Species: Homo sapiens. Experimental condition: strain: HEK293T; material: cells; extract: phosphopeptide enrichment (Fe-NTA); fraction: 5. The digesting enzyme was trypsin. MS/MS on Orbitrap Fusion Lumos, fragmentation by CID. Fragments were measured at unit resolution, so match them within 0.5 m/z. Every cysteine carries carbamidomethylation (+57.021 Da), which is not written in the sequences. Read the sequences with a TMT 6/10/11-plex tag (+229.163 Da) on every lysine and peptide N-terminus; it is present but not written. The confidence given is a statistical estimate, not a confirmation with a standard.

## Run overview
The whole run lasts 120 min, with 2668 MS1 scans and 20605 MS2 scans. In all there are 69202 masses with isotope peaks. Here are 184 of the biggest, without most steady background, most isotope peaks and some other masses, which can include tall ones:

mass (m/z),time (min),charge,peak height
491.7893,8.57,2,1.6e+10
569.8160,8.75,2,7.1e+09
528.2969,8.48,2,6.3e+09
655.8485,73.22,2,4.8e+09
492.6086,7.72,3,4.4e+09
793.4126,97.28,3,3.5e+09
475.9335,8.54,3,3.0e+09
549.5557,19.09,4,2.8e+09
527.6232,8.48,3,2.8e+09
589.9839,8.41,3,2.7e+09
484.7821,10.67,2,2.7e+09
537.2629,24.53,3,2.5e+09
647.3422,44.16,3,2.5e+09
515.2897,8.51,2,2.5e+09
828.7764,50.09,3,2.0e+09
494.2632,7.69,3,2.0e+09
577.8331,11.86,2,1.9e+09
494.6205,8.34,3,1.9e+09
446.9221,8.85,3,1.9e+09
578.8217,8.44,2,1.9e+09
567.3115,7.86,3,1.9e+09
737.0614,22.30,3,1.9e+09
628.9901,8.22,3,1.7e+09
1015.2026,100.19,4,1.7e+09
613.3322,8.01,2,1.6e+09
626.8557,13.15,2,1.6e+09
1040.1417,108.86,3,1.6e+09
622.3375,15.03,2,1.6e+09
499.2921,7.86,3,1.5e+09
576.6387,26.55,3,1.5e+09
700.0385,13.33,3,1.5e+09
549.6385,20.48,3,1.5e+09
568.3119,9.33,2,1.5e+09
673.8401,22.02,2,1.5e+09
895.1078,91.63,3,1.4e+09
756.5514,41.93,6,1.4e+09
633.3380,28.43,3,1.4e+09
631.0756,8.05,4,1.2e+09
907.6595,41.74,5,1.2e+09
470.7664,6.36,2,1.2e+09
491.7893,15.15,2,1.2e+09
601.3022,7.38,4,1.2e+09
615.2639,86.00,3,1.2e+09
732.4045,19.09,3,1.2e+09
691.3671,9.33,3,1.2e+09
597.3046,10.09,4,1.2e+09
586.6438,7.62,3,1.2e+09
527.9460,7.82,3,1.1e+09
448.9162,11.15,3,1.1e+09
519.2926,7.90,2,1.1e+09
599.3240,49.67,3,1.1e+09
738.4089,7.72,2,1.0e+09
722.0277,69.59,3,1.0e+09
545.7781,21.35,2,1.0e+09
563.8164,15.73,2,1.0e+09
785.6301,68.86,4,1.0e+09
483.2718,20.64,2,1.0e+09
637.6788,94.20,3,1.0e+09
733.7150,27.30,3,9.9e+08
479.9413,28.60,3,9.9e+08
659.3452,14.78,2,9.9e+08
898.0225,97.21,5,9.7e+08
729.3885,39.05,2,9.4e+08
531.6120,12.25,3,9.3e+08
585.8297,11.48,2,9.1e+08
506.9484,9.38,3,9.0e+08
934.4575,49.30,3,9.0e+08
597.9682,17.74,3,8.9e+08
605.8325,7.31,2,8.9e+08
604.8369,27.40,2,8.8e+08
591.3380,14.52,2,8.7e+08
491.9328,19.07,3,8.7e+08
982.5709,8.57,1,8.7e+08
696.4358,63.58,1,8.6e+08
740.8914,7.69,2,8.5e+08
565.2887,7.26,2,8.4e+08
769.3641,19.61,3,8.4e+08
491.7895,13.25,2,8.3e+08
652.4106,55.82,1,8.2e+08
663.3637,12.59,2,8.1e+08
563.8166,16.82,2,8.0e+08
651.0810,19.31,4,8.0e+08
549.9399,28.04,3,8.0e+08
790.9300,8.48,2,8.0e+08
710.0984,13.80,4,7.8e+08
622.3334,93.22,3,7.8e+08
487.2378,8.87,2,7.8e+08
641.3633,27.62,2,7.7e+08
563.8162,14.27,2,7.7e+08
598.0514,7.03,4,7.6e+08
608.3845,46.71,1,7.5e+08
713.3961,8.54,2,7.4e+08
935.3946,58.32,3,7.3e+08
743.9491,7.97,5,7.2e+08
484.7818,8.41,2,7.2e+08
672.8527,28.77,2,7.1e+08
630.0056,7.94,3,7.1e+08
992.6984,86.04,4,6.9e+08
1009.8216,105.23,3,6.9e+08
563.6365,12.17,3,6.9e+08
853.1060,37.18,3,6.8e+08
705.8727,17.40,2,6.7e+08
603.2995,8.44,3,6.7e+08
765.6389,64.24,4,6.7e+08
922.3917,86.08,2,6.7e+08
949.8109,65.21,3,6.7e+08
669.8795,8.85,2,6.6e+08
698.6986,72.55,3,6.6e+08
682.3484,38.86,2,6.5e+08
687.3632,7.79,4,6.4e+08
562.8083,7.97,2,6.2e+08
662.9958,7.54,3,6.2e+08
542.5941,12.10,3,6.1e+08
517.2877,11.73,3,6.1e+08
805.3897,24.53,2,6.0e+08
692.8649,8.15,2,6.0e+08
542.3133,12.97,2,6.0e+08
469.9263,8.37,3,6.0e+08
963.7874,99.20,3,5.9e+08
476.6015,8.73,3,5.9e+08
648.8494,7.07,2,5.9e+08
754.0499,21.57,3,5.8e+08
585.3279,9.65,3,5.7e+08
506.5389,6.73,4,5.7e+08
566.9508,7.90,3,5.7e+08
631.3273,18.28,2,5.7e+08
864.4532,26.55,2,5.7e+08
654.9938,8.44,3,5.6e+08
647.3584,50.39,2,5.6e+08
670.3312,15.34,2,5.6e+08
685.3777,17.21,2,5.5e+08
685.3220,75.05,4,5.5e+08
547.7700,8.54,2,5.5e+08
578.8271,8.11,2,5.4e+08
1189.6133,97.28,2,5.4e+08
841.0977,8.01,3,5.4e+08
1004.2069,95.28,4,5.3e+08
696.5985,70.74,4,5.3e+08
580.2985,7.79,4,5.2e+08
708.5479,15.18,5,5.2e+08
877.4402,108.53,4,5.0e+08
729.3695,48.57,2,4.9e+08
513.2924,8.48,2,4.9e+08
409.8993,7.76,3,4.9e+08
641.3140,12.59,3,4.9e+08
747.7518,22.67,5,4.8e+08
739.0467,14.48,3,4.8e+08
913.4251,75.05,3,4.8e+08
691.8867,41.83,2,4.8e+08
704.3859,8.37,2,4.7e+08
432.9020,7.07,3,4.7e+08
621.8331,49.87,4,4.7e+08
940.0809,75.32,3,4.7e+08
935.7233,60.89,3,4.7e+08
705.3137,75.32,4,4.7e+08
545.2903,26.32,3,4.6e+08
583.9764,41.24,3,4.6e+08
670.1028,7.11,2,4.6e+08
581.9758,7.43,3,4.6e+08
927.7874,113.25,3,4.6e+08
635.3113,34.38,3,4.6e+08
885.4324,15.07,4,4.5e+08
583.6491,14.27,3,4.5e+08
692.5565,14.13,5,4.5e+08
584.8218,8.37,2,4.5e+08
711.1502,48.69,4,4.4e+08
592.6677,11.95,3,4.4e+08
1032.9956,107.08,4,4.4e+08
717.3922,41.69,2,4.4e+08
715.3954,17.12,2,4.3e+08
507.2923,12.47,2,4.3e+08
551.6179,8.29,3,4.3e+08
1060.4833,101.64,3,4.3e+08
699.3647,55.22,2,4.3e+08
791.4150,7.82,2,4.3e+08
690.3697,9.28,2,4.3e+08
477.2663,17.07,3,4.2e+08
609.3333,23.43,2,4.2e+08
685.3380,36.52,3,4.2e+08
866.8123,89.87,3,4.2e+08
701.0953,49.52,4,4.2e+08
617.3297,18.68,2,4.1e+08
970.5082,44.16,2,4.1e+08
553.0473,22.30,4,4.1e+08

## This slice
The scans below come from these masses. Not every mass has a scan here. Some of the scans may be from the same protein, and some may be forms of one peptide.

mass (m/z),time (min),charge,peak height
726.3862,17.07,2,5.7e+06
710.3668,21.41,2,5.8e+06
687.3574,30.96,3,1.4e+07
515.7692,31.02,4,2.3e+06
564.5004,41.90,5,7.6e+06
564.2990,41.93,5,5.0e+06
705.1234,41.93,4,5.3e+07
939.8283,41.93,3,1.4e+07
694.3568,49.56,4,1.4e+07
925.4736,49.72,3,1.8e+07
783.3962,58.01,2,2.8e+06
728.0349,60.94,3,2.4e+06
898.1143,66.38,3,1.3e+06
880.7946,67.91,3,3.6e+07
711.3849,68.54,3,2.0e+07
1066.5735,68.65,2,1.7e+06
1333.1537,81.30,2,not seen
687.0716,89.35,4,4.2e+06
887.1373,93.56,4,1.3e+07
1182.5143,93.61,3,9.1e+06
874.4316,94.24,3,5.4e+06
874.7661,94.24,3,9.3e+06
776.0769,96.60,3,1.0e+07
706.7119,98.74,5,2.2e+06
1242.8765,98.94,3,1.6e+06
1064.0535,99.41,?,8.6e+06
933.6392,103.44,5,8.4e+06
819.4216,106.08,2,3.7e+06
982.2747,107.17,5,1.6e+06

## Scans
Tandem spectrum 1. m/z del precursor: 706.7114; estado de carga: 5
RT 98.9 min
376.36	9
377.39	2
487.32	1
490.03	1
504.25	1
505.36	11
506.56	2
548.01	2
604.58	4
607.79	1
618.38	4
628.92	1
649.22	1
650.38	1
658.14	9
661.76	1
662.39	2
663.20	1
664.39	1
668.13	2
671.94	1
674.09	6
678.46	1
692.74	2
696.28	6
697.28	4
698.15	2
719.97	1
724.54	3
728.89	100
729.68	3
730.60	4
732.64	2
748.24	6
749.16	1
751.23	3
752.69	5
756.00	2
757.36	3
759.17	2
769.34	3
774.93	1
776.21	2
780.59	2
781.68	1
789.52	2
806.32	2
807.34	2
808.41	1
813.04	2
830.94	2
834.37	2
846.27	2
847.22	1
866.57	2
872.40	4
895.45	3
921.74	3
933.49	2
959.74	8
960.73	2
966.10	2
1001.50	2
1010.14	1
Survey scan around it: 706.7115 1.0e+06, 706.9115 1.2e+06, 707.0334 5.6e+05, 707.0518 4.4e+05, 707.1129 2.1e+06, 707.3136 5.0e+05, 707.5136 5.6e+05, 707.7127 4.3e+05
Top candidate: MADHLEGLS[+79.9663]S[+79.9663]DDEETSTDITNFNLEK [fair, 80%]
From: PAX3- and PAX7-binding protein 1 (PAXBP1, Q9Y5B6), if the peptide is right
Ions assigned:
376.36: y1
505.36: y2
618.38: y3
732.64: y4
604.58: y8^2
756.00: y11^2
895.45: b13^2
724.54: b11-H3PO4^2
846.27: b13-H3PO4^2
377.39: y1 iso1
506.56: y2 iso1

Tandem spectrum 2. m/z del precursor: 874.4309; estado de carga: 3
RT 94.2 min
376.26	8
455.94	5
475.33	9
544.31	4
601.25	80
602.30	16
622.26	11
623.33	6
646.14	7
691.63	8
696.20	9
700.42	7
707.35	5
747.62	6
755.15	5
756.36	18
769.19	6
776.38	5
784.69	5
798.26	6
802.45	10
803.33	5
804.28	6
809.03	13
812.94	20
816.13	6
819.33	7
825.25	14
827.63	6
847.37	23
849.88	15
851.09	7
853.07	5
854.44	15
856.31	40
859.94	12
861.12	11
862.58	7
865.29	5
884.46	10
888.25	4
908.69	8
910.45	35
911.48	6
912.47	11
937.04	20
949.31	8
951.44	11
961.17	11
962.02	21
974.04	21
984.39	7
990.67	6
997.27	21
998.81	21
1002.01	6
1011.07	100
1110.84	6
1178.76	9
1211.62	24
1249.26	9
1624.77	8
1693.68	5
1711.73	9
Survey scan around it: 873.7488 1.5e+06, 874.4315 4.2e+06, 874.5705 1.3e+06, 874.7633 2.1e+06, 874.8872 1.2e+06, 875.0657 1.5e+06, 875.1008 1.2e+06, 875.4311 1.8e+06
Top candidate: QLMNQS[+79.9663]QNEELSPLVPVETR [good, 90%]
From: Centrosomal protein of 97 kDa (CEP97, Q8IW35)
Ions assigned:
601.25: y5
700.42: y6
910.45: y8
455.94: y8^2
756.36: b10^2
1624.77: b11
812.94: b11^2
1711.73: b12
856.31: b12^2
1011.07: b15^2
707.35: b10-H3PO4^2
1693.68: b12-H2O
847.37: b12-H2O^2
912.47: b14-H3PO4^2
911.48: y8 iso1

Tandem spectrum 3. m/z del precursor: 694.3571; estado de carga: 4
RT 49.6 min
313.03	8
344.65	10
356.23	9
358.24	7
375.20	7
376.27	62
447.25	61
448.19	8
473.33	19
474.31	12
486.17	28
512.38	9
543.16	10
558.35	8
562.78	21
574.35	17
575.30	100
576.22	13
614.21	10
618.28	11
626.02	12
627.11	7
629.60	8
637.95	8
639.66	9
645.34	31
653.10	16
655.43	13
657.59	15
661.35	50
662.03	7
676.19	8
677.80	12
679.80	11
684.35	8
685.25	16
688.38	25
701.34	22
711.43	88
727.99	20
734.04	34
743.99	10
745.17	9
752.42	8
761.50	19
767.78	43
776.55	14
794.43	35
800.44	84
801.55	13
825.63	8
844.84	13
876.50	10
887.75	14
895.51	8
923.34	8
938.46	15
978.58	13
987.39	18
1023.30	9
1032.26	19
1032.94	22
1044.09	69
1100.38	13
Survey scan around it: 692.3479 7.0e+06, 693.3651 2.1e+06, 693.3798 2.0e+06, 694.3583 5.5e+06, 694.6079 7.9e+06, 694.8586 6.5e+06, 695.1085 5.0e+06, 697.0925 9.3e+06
Top candidate: QQPQPSQTES[+79.9663]PQEAQIIQAK [good, 95%]
From: G1/S-specific cyclin-E2 (CCNE2, O96020)
Ions assigned:
376.27: y1
447.25: y2
575.30: y3
688.38: y4
344.65: y4^2
629.60: y9^2
677.80: y10^2
761.50: y11^2
876.50: y13^2
1032.94: y16^2
486.17: b2
711.43: b4
895.51: b6
887.75: b13^2
923.34: b14^2
987.39: b15^2
1044.09: b16^2
1100.38: b17^2
662.03: b10-H3PO4^2
938.46: b15-H3PO4^2
978.58: b15-H2O^2
448.19: y2 iso1
576.22: y3 iso1

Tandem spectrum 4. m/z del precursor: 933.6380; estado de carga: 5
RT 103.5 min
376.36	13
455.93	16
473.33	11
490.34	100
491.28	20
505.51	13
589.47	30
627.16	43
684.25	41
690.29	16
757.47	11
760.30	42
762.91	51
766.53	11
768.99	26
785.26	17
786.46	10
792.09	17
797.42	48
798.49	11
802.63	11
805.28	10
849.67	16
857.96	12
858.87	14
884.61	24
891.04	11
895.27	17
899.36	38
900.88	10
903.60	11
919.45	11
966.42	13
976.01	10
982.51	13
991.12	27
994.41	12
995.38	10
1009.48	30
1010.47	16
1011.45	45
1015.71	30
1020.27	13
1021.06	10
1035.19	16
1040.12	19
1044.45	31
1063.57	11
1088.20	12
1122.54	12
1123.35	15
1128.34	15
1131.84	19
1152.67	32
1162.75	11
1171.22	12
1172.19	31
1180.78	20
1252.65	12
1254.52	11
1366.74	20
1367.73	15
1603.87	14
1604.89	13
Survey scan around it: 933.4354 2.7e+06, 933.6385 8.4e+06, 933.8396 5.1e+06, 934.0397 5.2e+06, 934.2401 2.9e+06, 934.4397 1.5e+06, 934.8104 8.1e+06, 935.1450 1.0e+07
Top candidate: NQLVLIVNENPAS[+79.9663]PPETFSPS[+79.9663]PPPDNPDEQMNDTVNK as its M+1 isotope [tentative, 60%] or NQLVLIVNENPAS[+79.9663]PPETFSPS[+79.9663]PPPDN[+0.9840]PDEQMNDTVNK [speculative, 10%] or NQLVLIVNENPAS[+79.9663]PPETFS[+79.9663]PSPPPDNPDEQMNDTVNK as its M+1 isotope [speculative, 10%]
From: Sal-like protein 1 (SALL1, Q9NSC2), if the peptide is right
Ions assigned (best match):
376.36: y1
490.34: y2
589.47: y3
690.29: y4
805.28: y5
919.45: y6
760.30: y11^2
1152.67: y18^2
684.25: b4
797.42: b5
1009.48: b7
1252.65: b9
1366.74: b10
1180.78: b19^2
473.33: y2-NH3
1603.87: b13-H3PO4
1088.20: b18-H3PO4^2
1131.84: b19-H3PO4^2
491.28: y2 iso1
798.49: b5 iso1
1010.47: b7 iso1
1367.73: b10 iso1
1604.89: b13-H3PO4 iso1

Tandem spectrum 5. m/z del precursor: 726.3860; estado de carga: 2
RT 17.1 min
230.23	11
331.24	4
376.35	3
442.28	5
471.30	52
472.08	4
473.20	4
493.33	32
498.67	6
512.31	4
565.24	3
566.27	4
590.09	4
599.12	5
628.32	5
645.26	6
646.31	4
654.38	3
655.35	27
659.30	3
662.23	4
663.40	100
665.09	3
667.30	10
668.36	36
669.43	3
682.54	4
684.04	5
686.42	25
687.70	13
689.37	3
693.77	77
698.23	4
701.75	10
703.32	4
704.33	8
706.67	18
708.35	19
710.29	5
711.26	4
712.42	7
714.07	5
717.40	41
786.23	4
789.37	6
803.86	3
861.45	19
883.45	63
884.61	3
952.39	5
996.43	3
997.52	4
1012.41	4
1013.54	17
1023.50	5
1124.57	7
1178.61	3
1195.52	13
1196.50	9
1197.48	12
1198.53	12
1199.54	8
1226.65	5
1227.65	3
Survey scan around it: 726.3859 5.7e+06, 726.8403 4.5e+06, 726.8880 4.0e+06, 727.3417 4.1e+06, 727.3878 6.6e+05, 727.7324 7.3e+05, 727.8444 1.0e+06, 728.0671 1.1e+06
Top candidate: unknown

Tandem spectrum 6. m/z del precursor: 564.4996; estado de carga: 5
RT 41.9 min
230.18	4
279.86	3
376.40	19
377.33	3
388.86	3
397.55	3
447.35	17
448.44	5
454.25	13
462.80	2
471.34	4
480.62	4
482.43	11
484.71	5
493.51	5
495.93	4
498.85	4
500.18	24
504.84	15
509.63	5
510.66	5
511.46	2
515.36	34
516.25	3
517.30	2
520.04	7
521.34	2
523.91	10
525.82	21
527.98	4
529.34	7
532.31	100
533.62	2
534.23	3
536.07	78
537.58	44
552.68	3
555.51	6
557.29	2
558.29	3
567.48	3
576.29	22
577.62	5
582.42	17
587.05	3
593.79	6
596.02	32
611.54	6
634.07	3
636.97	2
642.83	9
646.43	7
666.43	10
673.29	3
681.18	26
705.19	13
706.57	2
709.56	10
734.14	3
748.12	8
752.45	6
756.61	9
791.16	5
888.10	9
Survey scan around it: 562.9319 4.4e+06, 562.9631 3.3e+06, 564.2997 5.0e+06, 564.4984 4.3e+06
Top candidate: EMEDKVTS[+79.9663]PEKAEEAK as its M+1 isotope [good, 90%]
From: cAMP-regulated phosphoprotein 19 (ARPP19, P56211)
Ions assigned:
376.40: y1
447.35: y2
576.29: y3
454.25: y8^3
596.02: b6^2
748.12: b13^3
705.19: y4 or b12^3
377.33: y1 iso1
448.44: y2 iso1

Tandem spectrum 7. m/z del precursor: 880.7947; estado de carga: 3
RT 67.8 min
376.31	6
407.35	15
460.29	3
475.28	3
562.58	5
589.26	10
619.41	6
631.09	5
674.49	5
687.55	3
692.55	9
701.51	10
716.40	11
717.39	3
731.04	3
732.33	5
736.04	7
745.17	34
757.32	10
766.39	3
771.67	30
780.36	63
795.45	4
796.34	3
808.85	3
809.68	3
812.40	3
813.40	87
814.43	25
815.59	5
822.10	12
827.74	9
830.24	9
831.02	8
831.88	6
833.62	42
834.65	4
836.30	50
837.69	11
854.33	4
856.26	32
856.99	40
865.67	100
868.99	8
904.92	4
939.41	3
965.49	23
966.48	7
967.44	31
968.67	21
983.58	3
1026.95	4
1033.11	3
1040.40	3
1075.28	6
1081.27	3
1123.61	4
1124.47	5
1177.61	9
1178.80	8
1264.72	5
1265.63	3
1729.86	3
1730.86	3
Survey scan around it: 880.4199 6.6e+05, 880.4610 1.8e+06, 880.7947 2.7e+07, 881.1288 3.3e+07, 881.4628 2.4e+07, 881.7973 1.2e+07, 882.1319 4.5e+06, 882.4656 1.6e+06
Top candidate: TEEPAPIPISHSATS[+79.9663]PPGSVK [good, 90%] or TEEPAPIPISHSAT[+79.9663]SPPGSVK [speculative, 5%]
From: Sal-like protein 1 (SALL1, Q9NSC2)
Ions assigned (best match):
376.31: y1
475.28: y2
619.41: y4
716.40: y5
813.40: y6
407.35: y6^2
732.33: y12^2
837.69: y14^2
1026.95: y18^2
460.29: b2
589.26: b3
757.32: b5
854.33: b6
967.44: b7
1177.61: b9
1264.72: b10
701.51: b11^2
745.17: b12^2
780.36: b13^2
795.45: y6-H2O
983.58: y8-H3PO4
836.30: b6-H2O
692.55: b11-H2O^2
771.67: b13-H2O^2
822.10: b14-H2O^2
1729.86: b15-H3PO4
865.67: b15-H3PO4^2
717.39: y5 iso1
814.43: y6 iso1
1178.80: b9 iso1
1265.63: b10 iso1
1730.86: b15-H3PO4 iso1

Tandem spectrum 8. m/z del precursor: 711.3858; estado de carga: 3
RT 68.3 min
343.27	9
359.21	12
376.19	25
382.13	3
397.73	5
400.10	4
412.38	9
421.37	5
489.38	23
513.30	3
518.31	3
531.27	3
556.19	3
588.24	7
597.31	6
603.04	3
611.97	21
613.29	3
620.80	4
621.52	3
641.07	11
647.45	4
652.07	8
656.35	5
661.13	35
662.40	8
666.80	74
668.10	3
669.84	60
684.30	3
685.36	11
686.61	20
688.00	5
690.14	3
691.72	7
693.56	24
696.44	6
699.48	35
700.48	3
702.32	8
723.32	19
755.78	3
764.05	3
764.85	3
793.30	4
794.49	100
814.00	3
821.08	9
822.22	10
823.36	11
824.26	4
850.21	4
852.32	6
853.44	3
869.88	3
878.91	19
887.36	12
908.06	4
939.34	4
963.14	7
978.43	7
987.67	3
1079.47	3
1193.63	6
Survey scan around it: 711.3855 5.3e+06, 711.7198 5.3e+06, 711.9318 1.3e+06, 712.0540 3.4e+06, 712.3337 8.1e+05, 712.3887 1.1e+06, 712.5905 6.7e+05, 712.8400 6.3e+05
Top candidate: EPGPIAPSTNSS[+79.9663]PVLK [firm, 98%]
From: Separin (ESPL1, Q14674)
Ions assigned:
376.19: y1
489.38: y2
685.36: y4
343.27: y4^2
852.32: y5
939.34: y6
669.84: y10^2
887.36: y15^2
513.30: b3
723.32: b5
794.49: b6
978.43: b8
1079.47: b9
1193.63: b10
597.31: b10^2
641.07: b11^2
822.22: b14^2
421.37: y6-H3PO4^2
620.80: y10-H3PO4^2
656.35: y11-H3PO4^2
359.21: b1 or y1-NH3
853.44: y5 iso1

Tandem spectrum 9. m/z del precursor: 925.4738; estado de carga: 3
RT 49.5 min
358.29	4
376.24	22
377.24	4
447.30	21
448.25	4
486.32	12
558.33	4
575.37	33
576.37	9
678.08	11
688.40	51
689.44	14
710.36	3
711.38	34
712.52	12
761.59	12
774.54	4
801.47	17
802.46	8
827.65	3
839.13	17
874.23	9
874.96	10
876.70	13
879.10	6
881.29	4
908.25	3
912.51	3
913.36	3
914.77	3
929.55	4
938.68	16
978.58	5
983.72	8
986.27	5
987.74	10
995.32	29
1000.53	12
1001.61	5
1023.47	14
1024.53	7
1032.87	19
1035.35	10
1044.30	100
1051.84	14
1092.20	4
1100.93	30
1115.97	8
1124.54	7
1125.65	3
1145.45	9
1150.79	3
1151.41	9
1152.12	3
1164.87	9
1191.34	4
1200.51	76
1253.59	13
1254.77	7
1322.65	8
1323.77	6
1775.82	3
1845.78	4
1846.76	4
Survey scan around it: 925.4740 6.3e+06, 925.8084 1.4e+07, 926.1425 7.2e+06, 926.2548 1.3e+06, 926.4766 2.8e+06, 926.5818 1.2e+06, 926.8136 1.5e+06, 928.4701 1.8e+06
The same neutral mass as scan 3, at another charge and at about the same time. The peaks in common include that scan's y1, y2, y3, y4, y10^2, y11^2, y13^2 and y16^2.
Top candidate: QQPQPSQTES[+79.9663]PQEAQIIQAK [firm, 99%]
From: G1/S-specific cyclin-E2 (CCNE2, O96020)
Ions assigned:
376.24: y1
447.30: y2
575.37: y3
688.40: y4
801.47: y5
929.55: y6
1000.53: y7
678.08: y10^2
761.59: y11^2
876.70: y13^2
1032.87: y16^2
1145.45: y18^2
486.32: b2
711.38: b4
1023.47: b7
1124.54: b8
1253.59: b9
1845.78: b14
987.74: b15^2
1044.30: b16^2
1100.93: b17^2
1164.87: b18^2
1200.51: b19^2
558.33: y3-NH3
912.51: y6-NH3
827.65: y13-H3PO4^2
1322.65: b10-H3PO4
710.36: b11-H3PO4^2
774.54: b12-H3PO4^2
839.13: b13-H3PO4^2
879.10: b13-H2O^2
874.23: b14-H3PO4^2
938.68: b15-H3PO4^2
978.58: b15-H2O^2
995.32: b16-H3PO4^2
1051.84: b17-H3PO4^2
1151.41: b19-H3PO4^2
377.24: y1 iso1
448.25: y2 iso1
576.37: y3 iso1
689.44: y4 iso1
712.52: b4 iso1
802.46: y5 iso1
1001.61: y7 iso1
1024.53: b7 iso1
1125.65: b8 iso1
1254.77: b9 iso1
1323.77: b10-H3PO4 iso1
1846.76: b14 iso1

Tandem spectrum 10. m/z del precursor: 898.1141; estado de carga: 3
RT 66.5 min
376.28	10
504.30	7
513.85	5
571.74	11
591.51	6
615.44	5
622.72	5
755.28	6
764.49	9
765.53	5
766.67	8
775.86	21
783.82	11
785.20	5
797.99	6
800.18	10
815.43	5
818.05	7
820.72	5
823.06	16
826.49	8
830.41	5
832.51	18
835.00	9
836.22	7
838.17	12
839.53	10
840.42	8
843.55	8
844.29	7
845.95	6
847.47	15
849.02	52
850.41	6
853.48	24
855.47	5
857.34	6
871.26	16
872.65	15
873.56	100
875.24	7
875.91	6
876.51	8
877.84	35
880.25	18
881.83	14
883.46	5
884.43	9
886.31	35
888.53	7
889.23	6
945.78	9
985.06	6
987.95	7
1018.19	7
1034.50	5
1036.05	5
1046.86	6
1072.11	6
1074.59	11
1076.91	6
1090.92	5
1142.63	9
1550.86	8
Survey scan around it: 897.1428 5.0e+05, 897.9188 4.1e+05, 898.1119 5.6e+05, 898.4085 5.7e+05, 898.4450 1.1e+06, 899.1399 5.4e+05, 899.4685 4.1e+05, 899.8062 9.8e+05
Top candidate: VSITSEVESTSNSPSSSS[+79.9663]LQK [tentative, 50%] or VSITSEVESTSNSPSSS[+79.9663]SLQK [speculative, 35%]
From: Copper-transporting ATPase 1 (ATP7A, Q04656)
Ions assigned (best match):
376.28: y1
504.30: y2
871.26: y5
1142.63: y8
571.74: y8^2
615.44: y9^2
1074.59: b8
1550.86: b13
775.86: b13^2
853.48: y5-H2O
875.24: y15-H3PO4^2
815.43: b14-H2O^2
945.78: b7 or b17-H2O^2

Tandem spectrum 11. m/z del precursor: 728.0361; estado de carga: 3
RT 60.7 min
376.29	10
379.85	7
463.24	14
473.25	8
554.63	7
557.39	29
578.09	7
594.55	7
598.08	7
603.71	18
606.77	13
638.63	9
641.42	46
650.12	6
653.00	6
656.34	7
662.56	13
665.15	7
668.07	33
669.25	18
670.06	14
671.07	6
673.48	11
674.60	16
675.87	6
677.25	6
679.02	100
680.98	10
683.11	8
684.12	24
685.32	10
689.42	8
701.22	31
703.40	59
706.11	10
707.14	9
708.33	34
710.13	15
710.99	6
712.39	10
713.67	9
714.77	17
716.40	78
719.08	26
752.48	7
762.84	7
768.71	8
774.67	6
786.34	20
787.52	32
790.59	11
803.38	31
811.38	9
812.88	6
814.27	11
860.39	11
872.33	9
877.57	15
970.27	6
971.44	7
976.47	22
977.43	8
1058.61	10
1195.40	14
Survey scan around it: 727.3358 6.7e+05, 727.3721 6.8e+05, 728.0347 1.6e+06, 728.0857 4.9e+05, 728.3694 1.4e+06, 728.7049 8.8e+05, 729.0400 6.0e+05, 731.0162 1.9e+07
Top candidate: TEVNGFVHVS[+79.9663]PQDSK [firm, 99%]
From: Sal-like protein 1 (SALL1, Q9NSC2)
Ions assigned:
376.29: y1
463.24: y2
578.09: y3
803.38: y5
970.27: y6
603.71: y8^2
673.48: b4
976.47: b7
557.39: b8^2
606.77: b9^2
786.34: y5-NH3
872.33: y6-H3PO4
971.44: y7-H3PO4
554.63: y8-H3PO4^2
656.34: b4-NH3
712.39: b5-H2O
641.42: b10-H3PO4^2
811.38: b13-H3PO4^2
860.39: b13^2 or b6-NH3
877.57: y14-H3PO4^2 or b6
977.43: b7 iso1

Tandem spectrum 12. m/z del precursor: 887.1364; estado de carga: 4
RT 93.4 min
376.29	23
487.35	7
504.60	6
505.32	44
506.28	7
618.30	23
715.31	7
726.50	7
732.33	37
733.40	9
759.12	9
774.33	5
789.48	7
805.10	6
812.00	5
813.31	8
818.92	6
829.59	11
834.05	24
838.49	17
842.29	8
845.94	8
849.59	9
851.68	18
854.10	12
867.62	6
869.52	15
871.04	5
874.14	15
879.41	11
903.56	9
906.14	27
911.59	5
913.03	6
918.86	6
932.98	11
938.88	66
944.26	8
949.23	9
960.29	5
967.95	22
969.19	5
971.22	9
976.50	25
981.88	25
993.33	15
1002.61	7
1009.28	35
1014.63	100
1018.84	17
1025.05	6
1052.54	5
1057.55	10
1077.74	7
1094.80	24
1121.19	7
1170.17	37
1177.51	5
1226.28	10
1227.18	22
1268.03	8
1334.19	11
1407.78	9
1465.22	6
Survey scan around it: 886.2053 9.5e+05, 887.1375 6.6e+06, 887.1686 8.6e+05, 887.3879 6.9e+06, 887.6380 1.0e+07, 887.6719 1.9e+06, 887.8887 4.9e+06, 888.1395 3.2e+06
Top candidate: M[+15.9949]ADHLEGLS[+79.9663]S[+79.9663]DDEETSTDITNFNLEK [firm, 98%]
From: PAX3- and PAX7-binding protein 1 (PAXBP1, Q9Y5B6)
Ions assigned:
376.29: y1
505.32: y2
618.30: y3
732.33: y4
879.41: y5
1094.80: y7
871.04: y13^2
813.31: b5
903.56: b13^2
967.95: b14^2
1018.84: b15^2
1170.17: b18^2
1226.28: b19^2
1334.19: b21^2
1407.78: b22^2
487.35: y2-H2O
715.31: y4-NH3
976.50: y6-NH3
918.86: b14-H3PO4^2
1009.28: b15-H2O^2
1121.19: b18-H3PO4^2
1177.51: b19-H3PO4^2
1268.03: b20-H2O^2
993.33: y6 or y15^2
506.28: y2 iso1
733.40: y4 iso1

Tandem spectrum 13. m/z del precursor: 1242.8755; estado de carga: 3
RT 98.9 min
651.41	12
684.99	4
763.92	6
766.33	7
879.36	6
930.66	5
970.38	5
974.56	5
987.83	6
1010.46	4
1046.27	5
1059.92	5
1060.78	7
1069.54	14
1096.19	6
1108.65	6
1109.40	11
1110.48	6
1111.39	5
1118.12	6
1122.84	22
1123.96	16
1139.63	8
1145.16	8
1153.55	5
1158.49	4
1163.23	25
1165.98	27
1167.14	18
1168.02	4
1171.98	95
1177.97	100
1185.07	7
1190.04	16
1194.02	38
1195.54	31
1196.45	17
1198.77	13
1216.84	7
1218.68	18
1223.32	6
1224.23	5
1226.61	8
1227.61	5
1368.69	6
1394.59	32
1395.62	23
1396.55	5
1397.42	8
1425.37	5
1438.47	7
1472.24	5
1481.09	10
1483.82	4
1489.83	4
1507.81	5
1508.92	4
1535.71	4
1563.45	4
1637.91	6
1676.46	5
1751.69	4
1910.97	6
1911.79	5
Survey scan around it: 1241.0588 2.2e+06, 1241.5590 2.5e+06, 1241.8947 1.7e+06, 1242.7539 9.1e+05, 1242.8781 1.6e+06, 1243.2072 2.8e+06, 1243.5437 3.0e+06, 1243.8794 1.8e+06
Top candidate: VLSGNCNHQEGTS[+79.9663]S[+79.9663]DDELPSAEMIDFQK [fair, 65%] or VLSGNCNHQEGT[+79.9663]SS[+79.9663]DDELPSAEMIDFQK [speculative, 15%] or VLSGNCNHQEGT[+79.9663]S[+79.9663]SDDELPSAEMIDFQK [speculative, 15%]
From: Intron Large complex component GCFC2 (GCFC2, P16383)
Ions assigned (best match):
651.41: y3
766.33: y4
879.36: y5
1010.46: y6
1139.63: y7
1394.59: y10
1507.81: y11
1751.69: y13
974.56: b7
1368.69: b10
684.99: b10^2
763.92: b12^2
1481.09: b24^2
1195.54: y19-H3PO4^2
1118.12: b18-H3PO4^2
1563.45: b26-H3PO4^2
1395.62: y10 iso1
1508.92: y11 iso1

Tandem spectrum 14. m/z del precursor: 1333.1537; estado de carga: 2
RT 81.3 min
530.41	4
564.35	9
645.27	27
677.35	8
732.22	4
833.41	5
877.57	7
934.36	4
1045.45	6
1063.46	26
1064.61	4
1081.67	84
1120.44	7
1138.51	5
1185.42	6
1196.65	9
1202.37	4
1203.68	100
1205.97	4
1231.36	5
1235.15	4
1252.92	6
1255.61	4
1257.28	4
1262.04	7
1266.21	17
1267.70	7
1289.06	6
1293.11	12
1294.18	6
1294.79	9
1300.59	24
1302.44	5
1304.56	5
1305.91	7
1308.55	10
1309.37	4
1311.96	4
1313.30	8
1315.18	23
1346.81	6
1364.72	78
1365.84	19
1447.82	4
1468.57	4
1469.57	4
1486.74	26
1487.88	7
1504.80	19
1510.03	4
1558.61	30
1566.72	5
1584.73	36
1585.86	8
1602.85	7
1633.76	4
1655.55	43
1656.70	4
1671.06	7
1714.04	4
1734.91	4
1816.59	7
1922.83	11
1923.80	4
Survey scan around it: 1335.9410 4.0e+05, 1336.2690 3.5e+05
Top candidate: AASADSTTEGT[+79.9663]PADGFTVLSTK [firm, 99%]
From: Core histone macro-H2A.1 (MACROH2A1, O75367)
Ions assigned:
564.35: y3
677.35: y4
877.57: y6
1081.67: y8
1196.65: y9
1267.70: y10
1364.72: y11
1602.85: y13
530.41: b4
645.27: b5
732.22: b6
833.41: b7
934.36: b8
1063.46: b9
1120.44: b10
1469.57: b13
1584.73: b14
1346.81: y11-H2O
1447.82: y12-H3PO4
1504.80: y13-H3PO4
1633.76: y14-H3PO4
1734.91: y15-H3PO4
1922.83: y17-H3PO4
1138.51: y20-H2O^2
1045.45: b9-H2O
1203.68: b11-H3PO4
1300.59: b12-H3PO4
1486.74: b14-H3PO4
1566.72: b14-H2O
1365.84: y11 iso1
1487.88: b14-H3PO4 iso1
1585.86: b14 iso1
1923.80: y17-H3PO4 iso1

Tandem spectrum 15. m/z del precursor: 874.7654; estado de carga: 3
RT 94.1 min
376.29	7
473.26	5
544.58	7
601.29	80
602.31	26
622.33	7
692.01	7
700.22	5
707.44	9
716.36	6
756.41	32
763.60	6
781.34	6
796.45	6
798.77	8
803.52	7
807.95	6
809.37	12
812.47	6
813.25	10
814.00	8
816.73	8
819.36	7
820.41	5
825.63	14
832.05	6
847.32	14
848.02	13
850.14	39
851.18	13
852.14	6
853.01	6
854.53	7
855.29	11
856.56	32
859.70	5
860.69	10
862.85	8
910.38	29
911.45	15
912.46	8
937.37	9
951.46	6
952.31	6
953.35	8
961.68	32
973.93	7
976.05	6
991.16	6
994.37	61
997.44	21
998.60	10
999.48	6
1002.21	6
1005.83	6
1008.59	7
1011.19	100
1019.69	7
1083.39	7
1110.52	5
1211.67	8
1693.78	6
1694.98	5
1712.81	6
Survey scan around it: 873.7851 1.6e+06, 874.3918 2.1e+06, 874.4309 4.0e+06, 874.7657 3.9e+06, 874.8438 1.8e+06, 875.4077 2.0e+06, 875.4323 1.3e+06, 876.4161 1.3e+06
Top candidate: QLMNQS[+79.9663]QNEELSPLVPVETR as its M+1 isotope [firm, 99%]
From: Centrosomal protein of 97 kDa (CEP97, Q8IW35)
Ions assigned:
601.29: y5
700.22: y6
813.25: y7
910.38: y8
997.44: y9
1110.52: y10
953.35: y16^2
716.36: b4
756.41: b10^2
856.56: b12^2
1083.39: y19-H3PO4^2
994.37: b6-NH3
707.44: b10-H3PO4^2
847.32: b12-H2O^2
952.31: b14-H2O^2
961.68: b14^2 or y17-H3PO4^2
1011.19: b15^2 or b6
911.45: y8 iso1
998.60: y9 iso1

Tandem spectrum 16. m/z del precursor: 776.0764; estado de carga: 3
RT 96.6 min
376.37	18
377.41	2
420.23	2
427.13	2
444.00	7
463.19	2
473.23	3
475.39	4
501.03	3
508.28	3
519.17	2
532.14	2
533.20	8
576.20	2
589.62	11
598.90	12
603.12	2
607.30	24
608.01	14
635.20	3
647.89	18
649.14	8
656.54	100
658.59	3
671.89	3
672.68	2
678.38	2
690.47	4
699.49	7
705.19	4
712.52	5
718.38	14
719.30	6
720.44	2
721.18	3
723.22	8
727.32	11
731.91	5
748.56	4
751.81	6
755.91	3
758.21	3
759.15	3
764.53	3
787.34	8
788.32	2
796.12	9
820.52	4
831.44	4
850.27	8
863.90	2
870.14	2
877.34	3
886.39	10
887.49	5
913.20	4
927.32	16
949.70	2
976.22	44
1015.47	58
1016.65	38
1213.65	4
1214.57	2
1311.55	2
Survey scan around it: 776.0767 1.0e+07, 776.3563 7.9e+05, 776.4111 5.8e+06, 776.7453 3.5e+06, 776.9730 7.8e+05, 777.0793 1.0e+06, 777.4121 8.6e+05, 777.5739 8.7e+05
Top candidate: TITLEVEPS[+79.9663]DTIENVK [fair, 75%] or TITLEVEPSDT[+79.9663]IENVK [speculative, 20%]
From: Ubiquitin-ribosomal protein eL40 fusion protein (UBA52, P62987) (or a close relative)
Ions assigned (best match):
376.37: y1
475.39: y2
718.38: y4
831.44: y5
608.01: y8^2
1311.55: y9
656.54: y9^2
787.34: b5
886.39: b6
1015.47: b7
976.22: b15^2
598.90: y8-H2O^2
1213.65: y9-H3PO4
607.30: y9-H3PO4^2
671.89: y10-H3PO4^2
649.14: b10-H3PO4^2
699.49: b11-H3PO4^2
755.91: b12-H3PO4^2
796.12: b12-H2O^2
820.52: b13-H3PO4^2
877.34: b14-H3PO4^2
927.32: b15-H3PO4^2
377.41: y1 iso1
719.30: y4 iso1
788.32: b5 iso1
887.49: b6 iso1
1016.65: b7 iso1

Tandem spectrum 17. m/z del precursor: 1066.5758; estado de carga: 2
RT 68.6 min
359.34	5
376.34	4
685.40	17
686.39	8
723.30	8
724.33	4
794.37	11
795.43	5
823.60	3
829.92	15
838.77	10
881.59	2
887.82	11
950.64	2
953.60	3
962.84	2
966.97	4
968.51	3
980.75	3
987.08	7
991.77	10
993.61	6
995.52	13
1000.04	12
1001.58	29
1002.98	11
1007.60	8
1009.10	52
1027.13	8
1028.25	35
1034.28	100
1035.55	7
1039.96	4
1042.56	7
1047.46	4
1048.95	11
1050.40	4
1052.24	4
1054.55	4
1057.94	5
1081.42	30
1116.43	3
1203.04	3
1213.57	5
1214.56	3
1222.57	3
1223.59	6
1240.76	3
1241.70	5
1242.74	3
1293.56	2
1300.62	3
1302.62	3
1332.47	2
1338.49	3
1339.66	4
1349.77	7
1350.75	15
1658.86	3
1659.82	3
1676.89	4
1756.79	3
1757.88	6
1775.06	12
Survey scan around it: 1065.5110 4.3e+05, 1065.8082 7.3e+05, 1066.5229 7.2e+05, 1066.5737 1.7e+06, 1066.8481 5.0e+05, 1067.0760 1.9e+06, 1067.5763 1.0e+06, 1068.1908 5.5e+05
Same neutral mass as scan 8, in a different charge state and at about the same time. Recurring here: that scan's b5, b6, y1, y4 and y15^2.
Top candidate: EPGPIAPSTNSS[+79.9663]PVLK [fair, 70%] or EPGPIAPSTNS[+79.9663]SPVLK [speculative, 10%]
From: Separin (ESPL1, Q14674)
Ions assigned (best match):
376.34: y1
685.40: y4
1241.70: y9
1338.49: y10
1676.89: y14
887.82: y15^2
723.30: b5
794.37: b6
1035.55: y7-H2O
1223.59: y9-H2O
1240.76: y10-H3PO4
829.92: y14-H2O^2
1349.77: b12-H3PO4
838.77: y14^2 or y15-H3PO4^2
686.39: y4 iso1
724.33: b5 iso1
795.43: b6 iso1
1242.74: y9 iso1

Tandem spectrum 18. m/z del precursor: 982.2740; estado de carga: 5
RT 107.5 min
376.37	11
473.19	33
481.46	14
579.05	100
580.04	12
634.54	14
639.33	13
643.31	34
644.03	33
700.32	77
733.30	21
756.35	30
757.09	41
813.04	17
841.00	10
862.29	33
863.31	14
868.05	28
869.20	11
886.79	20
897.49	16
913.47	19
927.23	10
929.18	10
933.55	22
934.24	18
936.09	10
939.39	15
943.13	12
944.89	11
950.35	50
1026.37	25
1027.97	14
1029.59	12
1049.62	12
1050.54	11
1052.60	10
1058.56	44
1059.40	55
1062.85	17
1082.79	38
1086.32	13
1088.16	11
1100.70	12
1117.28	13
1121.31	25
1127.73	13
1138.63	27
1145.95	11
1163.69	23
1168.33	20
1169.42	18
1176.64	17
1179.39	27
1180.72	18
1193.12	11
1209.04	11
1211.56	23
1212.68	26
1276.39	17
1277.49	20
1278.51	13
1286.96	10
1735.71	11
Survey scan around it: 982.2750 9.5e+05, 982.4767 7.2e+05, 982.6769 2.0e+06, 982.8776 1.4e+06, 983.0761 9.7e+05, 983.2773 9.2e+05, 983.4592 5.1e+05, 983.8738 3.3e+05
Top candidate: MDTGVEVSDIGSQDAPIILS[+79.9663]DS[+79.9663]EEEEM[+15.9949]IILEPDKNPK [fair, 70%] or MDTGVEVSDIGS[+79.9663]QDAPIILSDS[+79.9663]EEEEM[+15.9949]IILEPDKNPK [speculative, 10%] or MDTGVEVSDIGS[+79.9663]QDAPIILS[+79.9663]DSEEEEM[+15.9949]IILEPDKNPK [speculative, 5%]
From: Exosome complex component RRP45 (EXOSC9, Q06265)
Ions assigned (best match):
473.19: y2
1059.40: y5
579.05: y6^2
643.31: y7^2
700.32: y8^2
756.35: y9^2
813.04: y10^2
1026.37: y21^3
1058.56: y22^3
733.30: b5
862.29: b6
1276.39: b10
1029.59: b18^2
1138.63: y6-H2O
863.31: b6 iso1

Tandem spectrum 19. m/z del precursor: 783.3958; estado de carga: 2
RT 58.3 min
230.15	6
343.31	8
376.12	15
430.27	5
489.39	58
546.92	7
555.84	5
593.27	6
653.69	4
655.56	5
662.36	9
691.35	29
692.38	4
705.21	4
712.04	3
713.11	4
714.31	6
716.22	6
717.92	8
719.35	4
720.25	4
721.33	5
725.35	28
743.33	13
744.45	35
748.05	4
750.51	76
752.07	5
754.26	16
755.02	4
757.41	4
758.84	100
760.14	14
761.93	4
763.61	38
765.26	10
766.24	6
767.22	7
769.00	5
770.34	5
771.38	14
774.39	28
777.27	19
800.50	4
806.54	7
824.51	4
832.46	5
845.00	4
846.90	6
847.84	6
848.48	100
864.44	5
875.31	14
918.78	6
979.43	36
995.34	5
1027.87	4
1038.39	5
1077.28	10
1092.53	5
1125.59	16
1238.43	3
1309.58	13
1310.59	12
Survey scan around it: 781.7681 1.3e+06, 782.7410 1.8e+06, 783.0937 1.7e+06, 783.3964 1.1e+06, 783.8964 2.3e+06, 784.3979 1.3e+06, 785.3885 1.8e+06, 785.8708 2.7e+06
Top candidate: LSYS[+79.9663]DSDLK [firm, 99%]
From: Protein tyrosine phosphatase domain-containing protein 1 (PTPDC1, A2A3K4)
Ions assigned:
376.12: y1
489.39: y2
691.35: y4
806.54: y5
343.31: b1
430.27: b2
593.27: b3
760.14: b4
1077.28: b7
1038.39: y7-H3PO4
1125.59: y8-H3PO4
662.36: b4-H3PO4
777.27: b5-H3PO4
864.44: b6-H3PO4
979.43: b7-H3PO4
1092.53: b8-H3PO4
875.31: b5 or y6-H3PO4
774.39: p-H2O^2
692.38: y4 iso1

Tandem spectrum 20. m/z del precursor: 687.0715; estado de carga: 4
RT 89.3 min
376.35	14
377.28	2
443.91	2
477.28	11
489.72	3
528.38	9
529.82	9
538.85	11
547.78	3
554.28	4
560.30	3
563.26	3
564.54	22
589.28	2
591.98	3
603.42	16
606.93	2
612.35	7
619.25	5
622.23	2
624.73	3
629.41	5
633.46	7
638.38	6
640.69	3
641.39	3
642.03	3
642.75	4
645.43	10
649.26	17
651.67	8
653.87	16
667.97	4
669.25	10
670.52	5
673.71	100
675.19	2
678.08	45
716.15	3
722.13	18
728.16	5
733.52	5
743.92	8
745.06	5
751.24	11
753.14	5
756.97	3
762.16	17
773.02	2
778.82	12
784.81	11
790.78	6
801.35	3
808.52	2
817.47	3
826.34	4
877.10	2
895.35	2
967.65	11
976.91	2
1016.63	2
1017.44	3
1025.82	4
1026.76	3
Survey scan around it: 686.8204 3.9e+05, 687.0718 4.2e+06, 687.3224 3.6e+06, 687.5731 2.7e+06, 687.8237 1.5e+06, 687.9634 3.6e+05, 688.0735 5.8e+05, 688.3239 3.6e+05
Top candidate: AASADS[+79.9663]T[+79.9663]TEGTPADGFTVLSTK [tentative, 55%] or AASADS[+79.9663]TT[+79.9663]EGTPADGFTVLSTK [speculative, 15%] or AAS[+79.9663]ADS[+79.9663]TTEGTPADGFTVLSTK [speculative, 10%]
From: Core histone macro-H2A.1 (MACROH2A1, O75367)
Ions assigned (best match):
376.35: y1
477.28: y2
564.54: y3
733.52: y12^2
762.16: y13^2
877.10: y15^2
967.65: y16^2
645.43: b5
895.35: b7-H3PO4
377.28: y1 iso1

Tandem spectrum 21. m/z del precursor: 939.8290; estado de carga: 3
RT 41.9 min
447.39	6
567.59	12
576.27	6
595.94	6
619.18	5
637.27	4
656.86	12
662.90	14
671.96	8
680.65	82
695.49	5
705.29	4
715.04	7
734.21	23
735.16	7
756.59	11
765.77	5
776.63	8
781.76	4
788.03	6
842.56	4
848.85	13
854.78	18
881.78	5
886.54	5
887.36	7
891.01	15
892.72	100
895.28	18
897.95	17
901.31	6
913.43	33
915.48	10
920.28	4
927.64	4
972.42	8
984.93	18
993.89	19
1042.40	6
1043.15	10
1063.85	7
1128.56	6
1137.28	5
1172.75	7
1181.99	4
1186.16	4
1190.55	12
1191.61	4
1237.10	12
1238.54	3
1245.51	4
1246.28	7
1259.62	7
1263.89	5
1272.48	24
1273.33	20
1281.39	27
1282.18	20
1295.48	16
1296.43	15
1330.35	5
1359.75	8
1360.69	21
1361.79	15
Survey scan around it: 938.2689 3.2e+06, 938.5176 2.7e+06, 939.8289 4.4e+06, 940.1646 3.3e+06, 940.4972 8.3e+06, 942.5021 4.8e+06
Top candidate: EMEDKVTS[+79.9663]PEKAEEAK [good, 95%]
From: cAMP-regulated phosphoprotein 19 (ARPP19, P56211)
Ions assigned:
447.39: y2
576.27: y3
776.63: y5
567.59: y6^2
1359.75: y8
680.65: y8^2
619.18: b3
734.21: b4
1190.55: b6
595.94: b6^2
1186.16: b14^2
715.04: y9-H3PO4^2
993.89: y12-H3PO4^2
1360.69: b8-H3PO4
972.42: b11-H3PO4^2
1137.28: b14-H3PO4^2
735.16: b4 iso1
1191.61: b6 iso1
1361.79: b8-H3PO4 iso1

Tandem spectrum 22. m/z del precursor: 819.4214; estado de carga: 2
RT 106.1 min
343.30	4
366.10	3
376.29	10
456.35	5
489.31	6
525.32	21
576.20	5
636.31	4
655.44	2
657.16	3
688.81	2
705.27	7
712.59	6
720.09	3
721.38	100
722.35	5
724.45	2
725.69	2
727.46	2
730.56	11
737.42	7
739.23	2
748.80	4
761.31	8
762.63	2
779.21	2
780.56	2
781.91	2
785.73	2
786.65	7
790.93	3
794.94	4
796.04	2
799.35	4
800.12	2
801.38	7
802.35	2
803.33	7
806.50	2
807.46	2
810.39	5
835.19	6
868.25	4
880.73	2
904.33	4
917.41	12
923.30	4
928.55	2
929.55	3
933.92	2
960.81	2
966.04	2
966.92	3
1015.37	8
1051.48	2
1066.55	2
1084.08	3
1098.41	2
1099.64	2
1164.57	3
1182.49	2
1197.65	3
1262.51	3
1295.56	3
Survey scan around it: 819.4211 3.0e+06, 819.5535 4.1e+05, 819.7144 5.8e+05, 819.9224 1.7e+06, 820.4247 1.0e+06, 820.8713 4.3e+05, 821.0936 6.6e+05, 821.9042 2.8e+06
Top candidate: ILS[+79.9663]PDS[+79.9663]FIK [firm, 98%]
From: Abnormal spindle-like microcephaly-associated protein (ASPM, Q8IZT6)
Ions assigned:
376.29: y1
489.31: y2
636.31: y3
803.33: y4
1015.37: y6
1182.49: y7
1295.56: y8
343.30: b1
456.35: b2
1262.51: b8
705.27: y4-H3PO4
917.41: y6-H3PO4
1197.65: y8-H3PO4
525.32: b3-H3PO4
737.42: b5-H3PO4
904.33: b6-H3PO4
1051.48: b7-H3PO4
1164.57: b8-H3PO4

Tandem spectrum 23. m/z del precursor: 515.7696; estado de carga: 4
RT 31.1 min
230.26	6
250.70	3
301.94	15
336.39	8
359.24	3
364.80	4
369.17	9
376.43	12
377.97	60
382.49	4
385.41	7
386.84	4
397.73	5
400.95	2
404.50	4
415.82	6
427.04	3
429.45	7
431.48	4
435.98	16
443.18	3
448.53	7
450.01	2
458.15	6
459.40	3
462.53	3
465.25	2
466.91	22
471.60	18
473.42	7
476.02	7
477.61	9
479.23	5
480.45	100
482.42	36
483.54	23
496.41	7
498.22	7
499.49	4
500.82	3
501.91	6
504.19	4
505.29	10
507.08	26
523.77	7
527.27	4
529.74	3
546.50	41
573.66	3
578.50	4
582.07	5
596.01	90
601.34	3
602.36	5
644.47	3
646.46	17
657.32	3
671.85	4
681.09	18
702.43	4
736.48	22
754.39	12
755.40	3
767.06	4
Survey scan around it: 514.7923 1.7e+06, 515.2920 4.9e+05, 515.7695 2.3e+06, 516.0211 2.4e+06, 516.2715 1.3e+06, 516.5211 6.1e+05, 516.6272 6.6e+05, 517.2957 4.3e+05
Relative to scan 21, the neutral mass is about 757.42 Da lighter. Recurring here: that scan's b6^2. Moved by the same mass, divided by the ion's charge: that scan's y8 to 602.36 (y3 here), y8^2 to 301.94 (y3^2 here).
Top candidate: EMEDKVTS[+79.9663]PEK [good, 90%]
From: cAMP-regulated phosphoprotein 19 (ARPP19, P56211)
Ions assigned:
376.43: y1
505.29: y2
602.36: y3
301.94: y3^2
435.98: y5^2
546.50: b5^2
596.01: b6^2
646.46: b7^2
336.39: y4-H3PO4^2
681.09: b8-H3PO4^2

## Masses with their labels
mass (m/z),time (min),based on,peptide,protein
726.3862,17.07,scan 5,unknown,-
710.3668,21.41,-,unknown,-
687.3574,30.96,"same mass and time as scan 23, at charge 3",EMEDKVTS[+79.9663]PEK,ARPP19
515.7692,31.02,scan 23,EMEDKVTS[+79.9663]PEK,ARPP19
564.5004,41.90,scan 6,EMEDKVTS[+79.9663]PEKAEEAK as its M+1 isotope,ARPP19
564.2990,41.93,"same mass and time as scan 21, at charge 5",EMEDKVTS[+79.9663]PEKAEEAK,ARPP19
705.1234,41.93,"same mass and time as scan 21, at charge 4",EMEDKVTS[+79.9663]PEKAEEAK,ARPP19
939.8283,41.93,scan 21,EMEDKVTS[+79.9663]PEKAEEAK,ARPP19
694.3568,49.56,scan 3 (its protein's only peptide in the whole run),QQPQPSQTES[+79.9663]PQEAQIIQAK,CCNE2 (rests on one peptide)
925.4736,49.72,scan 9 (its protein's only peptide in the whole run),QQPQPSQTES[+79.9663]PQEAQIIQAK,CCNE2 (rests on one peptide)
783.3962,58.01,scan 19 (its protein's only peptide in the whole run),LSYS[+79.9663]DSDLK,PTPDC1 (rests on one peptide)
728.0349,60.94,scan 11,TEVNGFVHVS[+79.9663]PQDSK,SALL1
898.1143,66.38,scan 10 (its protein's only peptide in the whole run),VSITSEVESTSNSPSSSS[+79.9663]LQK (site uncertain),ATP7A (rests on one peptide)
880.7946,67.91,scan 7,TEEPAPIPISHSATS[+79.9663]PPGSVK (site uncertain),SALL1
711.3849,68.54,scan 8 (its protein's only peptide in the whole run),EPGPIAPSTNSS[+79.9663]PVLK,ESPL1 (rests on one peptide)
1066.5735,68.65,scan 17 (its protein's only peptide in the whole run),EPGPIAPSTNSS[+79.9663]PVLK (site uncertain),ESPL1 (rests on one peptide)
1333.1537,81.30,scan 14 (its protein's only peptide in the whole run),AASADSTTEGT[+79.9663]PADGFTVLSTK,MACROH2A1 (rests on one peptide)
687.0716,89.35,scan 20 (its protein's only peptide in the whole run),AASADS[+79.9663]T[+79.9663]TEGTPADGFTVLSTK (site uncertain),MACROH2A1 (rests on one peptide)
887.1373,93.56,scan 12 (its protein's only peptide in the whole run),M[+15.9949]ADHLEGLS[+79.9663]S[+79.9663]DDEETSTDITNFNLEK,PAXBP1 (rests on one peptide)
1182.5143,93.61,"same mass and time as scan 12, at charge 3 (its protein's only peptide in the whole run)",M[+15.9949]ADHLEGLS[+79.9663]S[+79.9663]DDEETSTDITNFNLEK,PAXBP1 (rests on one peptide)
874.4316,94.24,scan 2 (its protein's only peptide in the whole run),QLMNQS[+79.9663]QNEELSPLVPVETR,CEP97 (rests on one peptide)
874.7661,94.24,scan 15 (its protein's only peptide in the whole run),QLMNQS[+79.9663]QNEELSPLVPVETR as its M+1 isotope,CEP97 (rests on one peptide)
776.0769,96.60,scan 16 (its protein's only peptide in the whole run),TITLEVEPS[+79.9663]DTIENVK (site uncertain),UBA52 (or a close relative) (rests on one peptide)
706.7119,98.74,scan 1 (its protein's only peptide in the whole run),MADHLEGLS[+79.9663]S[+79.9663]DDEETSTDITNFNLEK (uncertain),"PAXBP1, if the peptide is right (rests on one peptide)"
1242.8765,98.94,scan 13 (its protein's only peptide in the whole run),VLSGNCNHQEGTS[+79.9663]S[+79.9663]DDELPSAEMIDFQK (site uncertain),GCFC2 (rests on one peptide)
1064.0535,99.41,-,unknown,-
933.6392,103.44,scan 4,NQLVLIVNENPAS[+79.9663]PPETFSPS[+79.9663]PPPDNPDEQMNDTVNK as its M+1 isotope (uncertain),"SALL1, if the peptide is right"
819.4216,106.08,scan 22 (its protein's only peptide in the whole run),ILS[+79.9663]PDS[+79.9663]FIK,ASPM (rests on one peptide)
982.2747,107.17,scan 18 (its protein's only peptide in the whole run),MDTGVEVSDIGSQDAPIILS[+79.9663]DS[+79.9663]EEEEM[+15.9949]IILEPDKNPK (site uncertain),EXOSC9 (rests on one peptide)

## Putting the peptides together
- Scans 6, 21 and 23: 2 peptides of cAMP-regulated phosphoprotein 19 (ARPP19, P56211). These scans cover residues 16-31 of its 112 residues.
- Scans 7 and 11: 2 peptides of Sal-like protein 1 (SALL1, Q9NSC2). These scans cover residues 572-592 and 1087-1101 of its 1324 residues. Scan 4 may belong here too.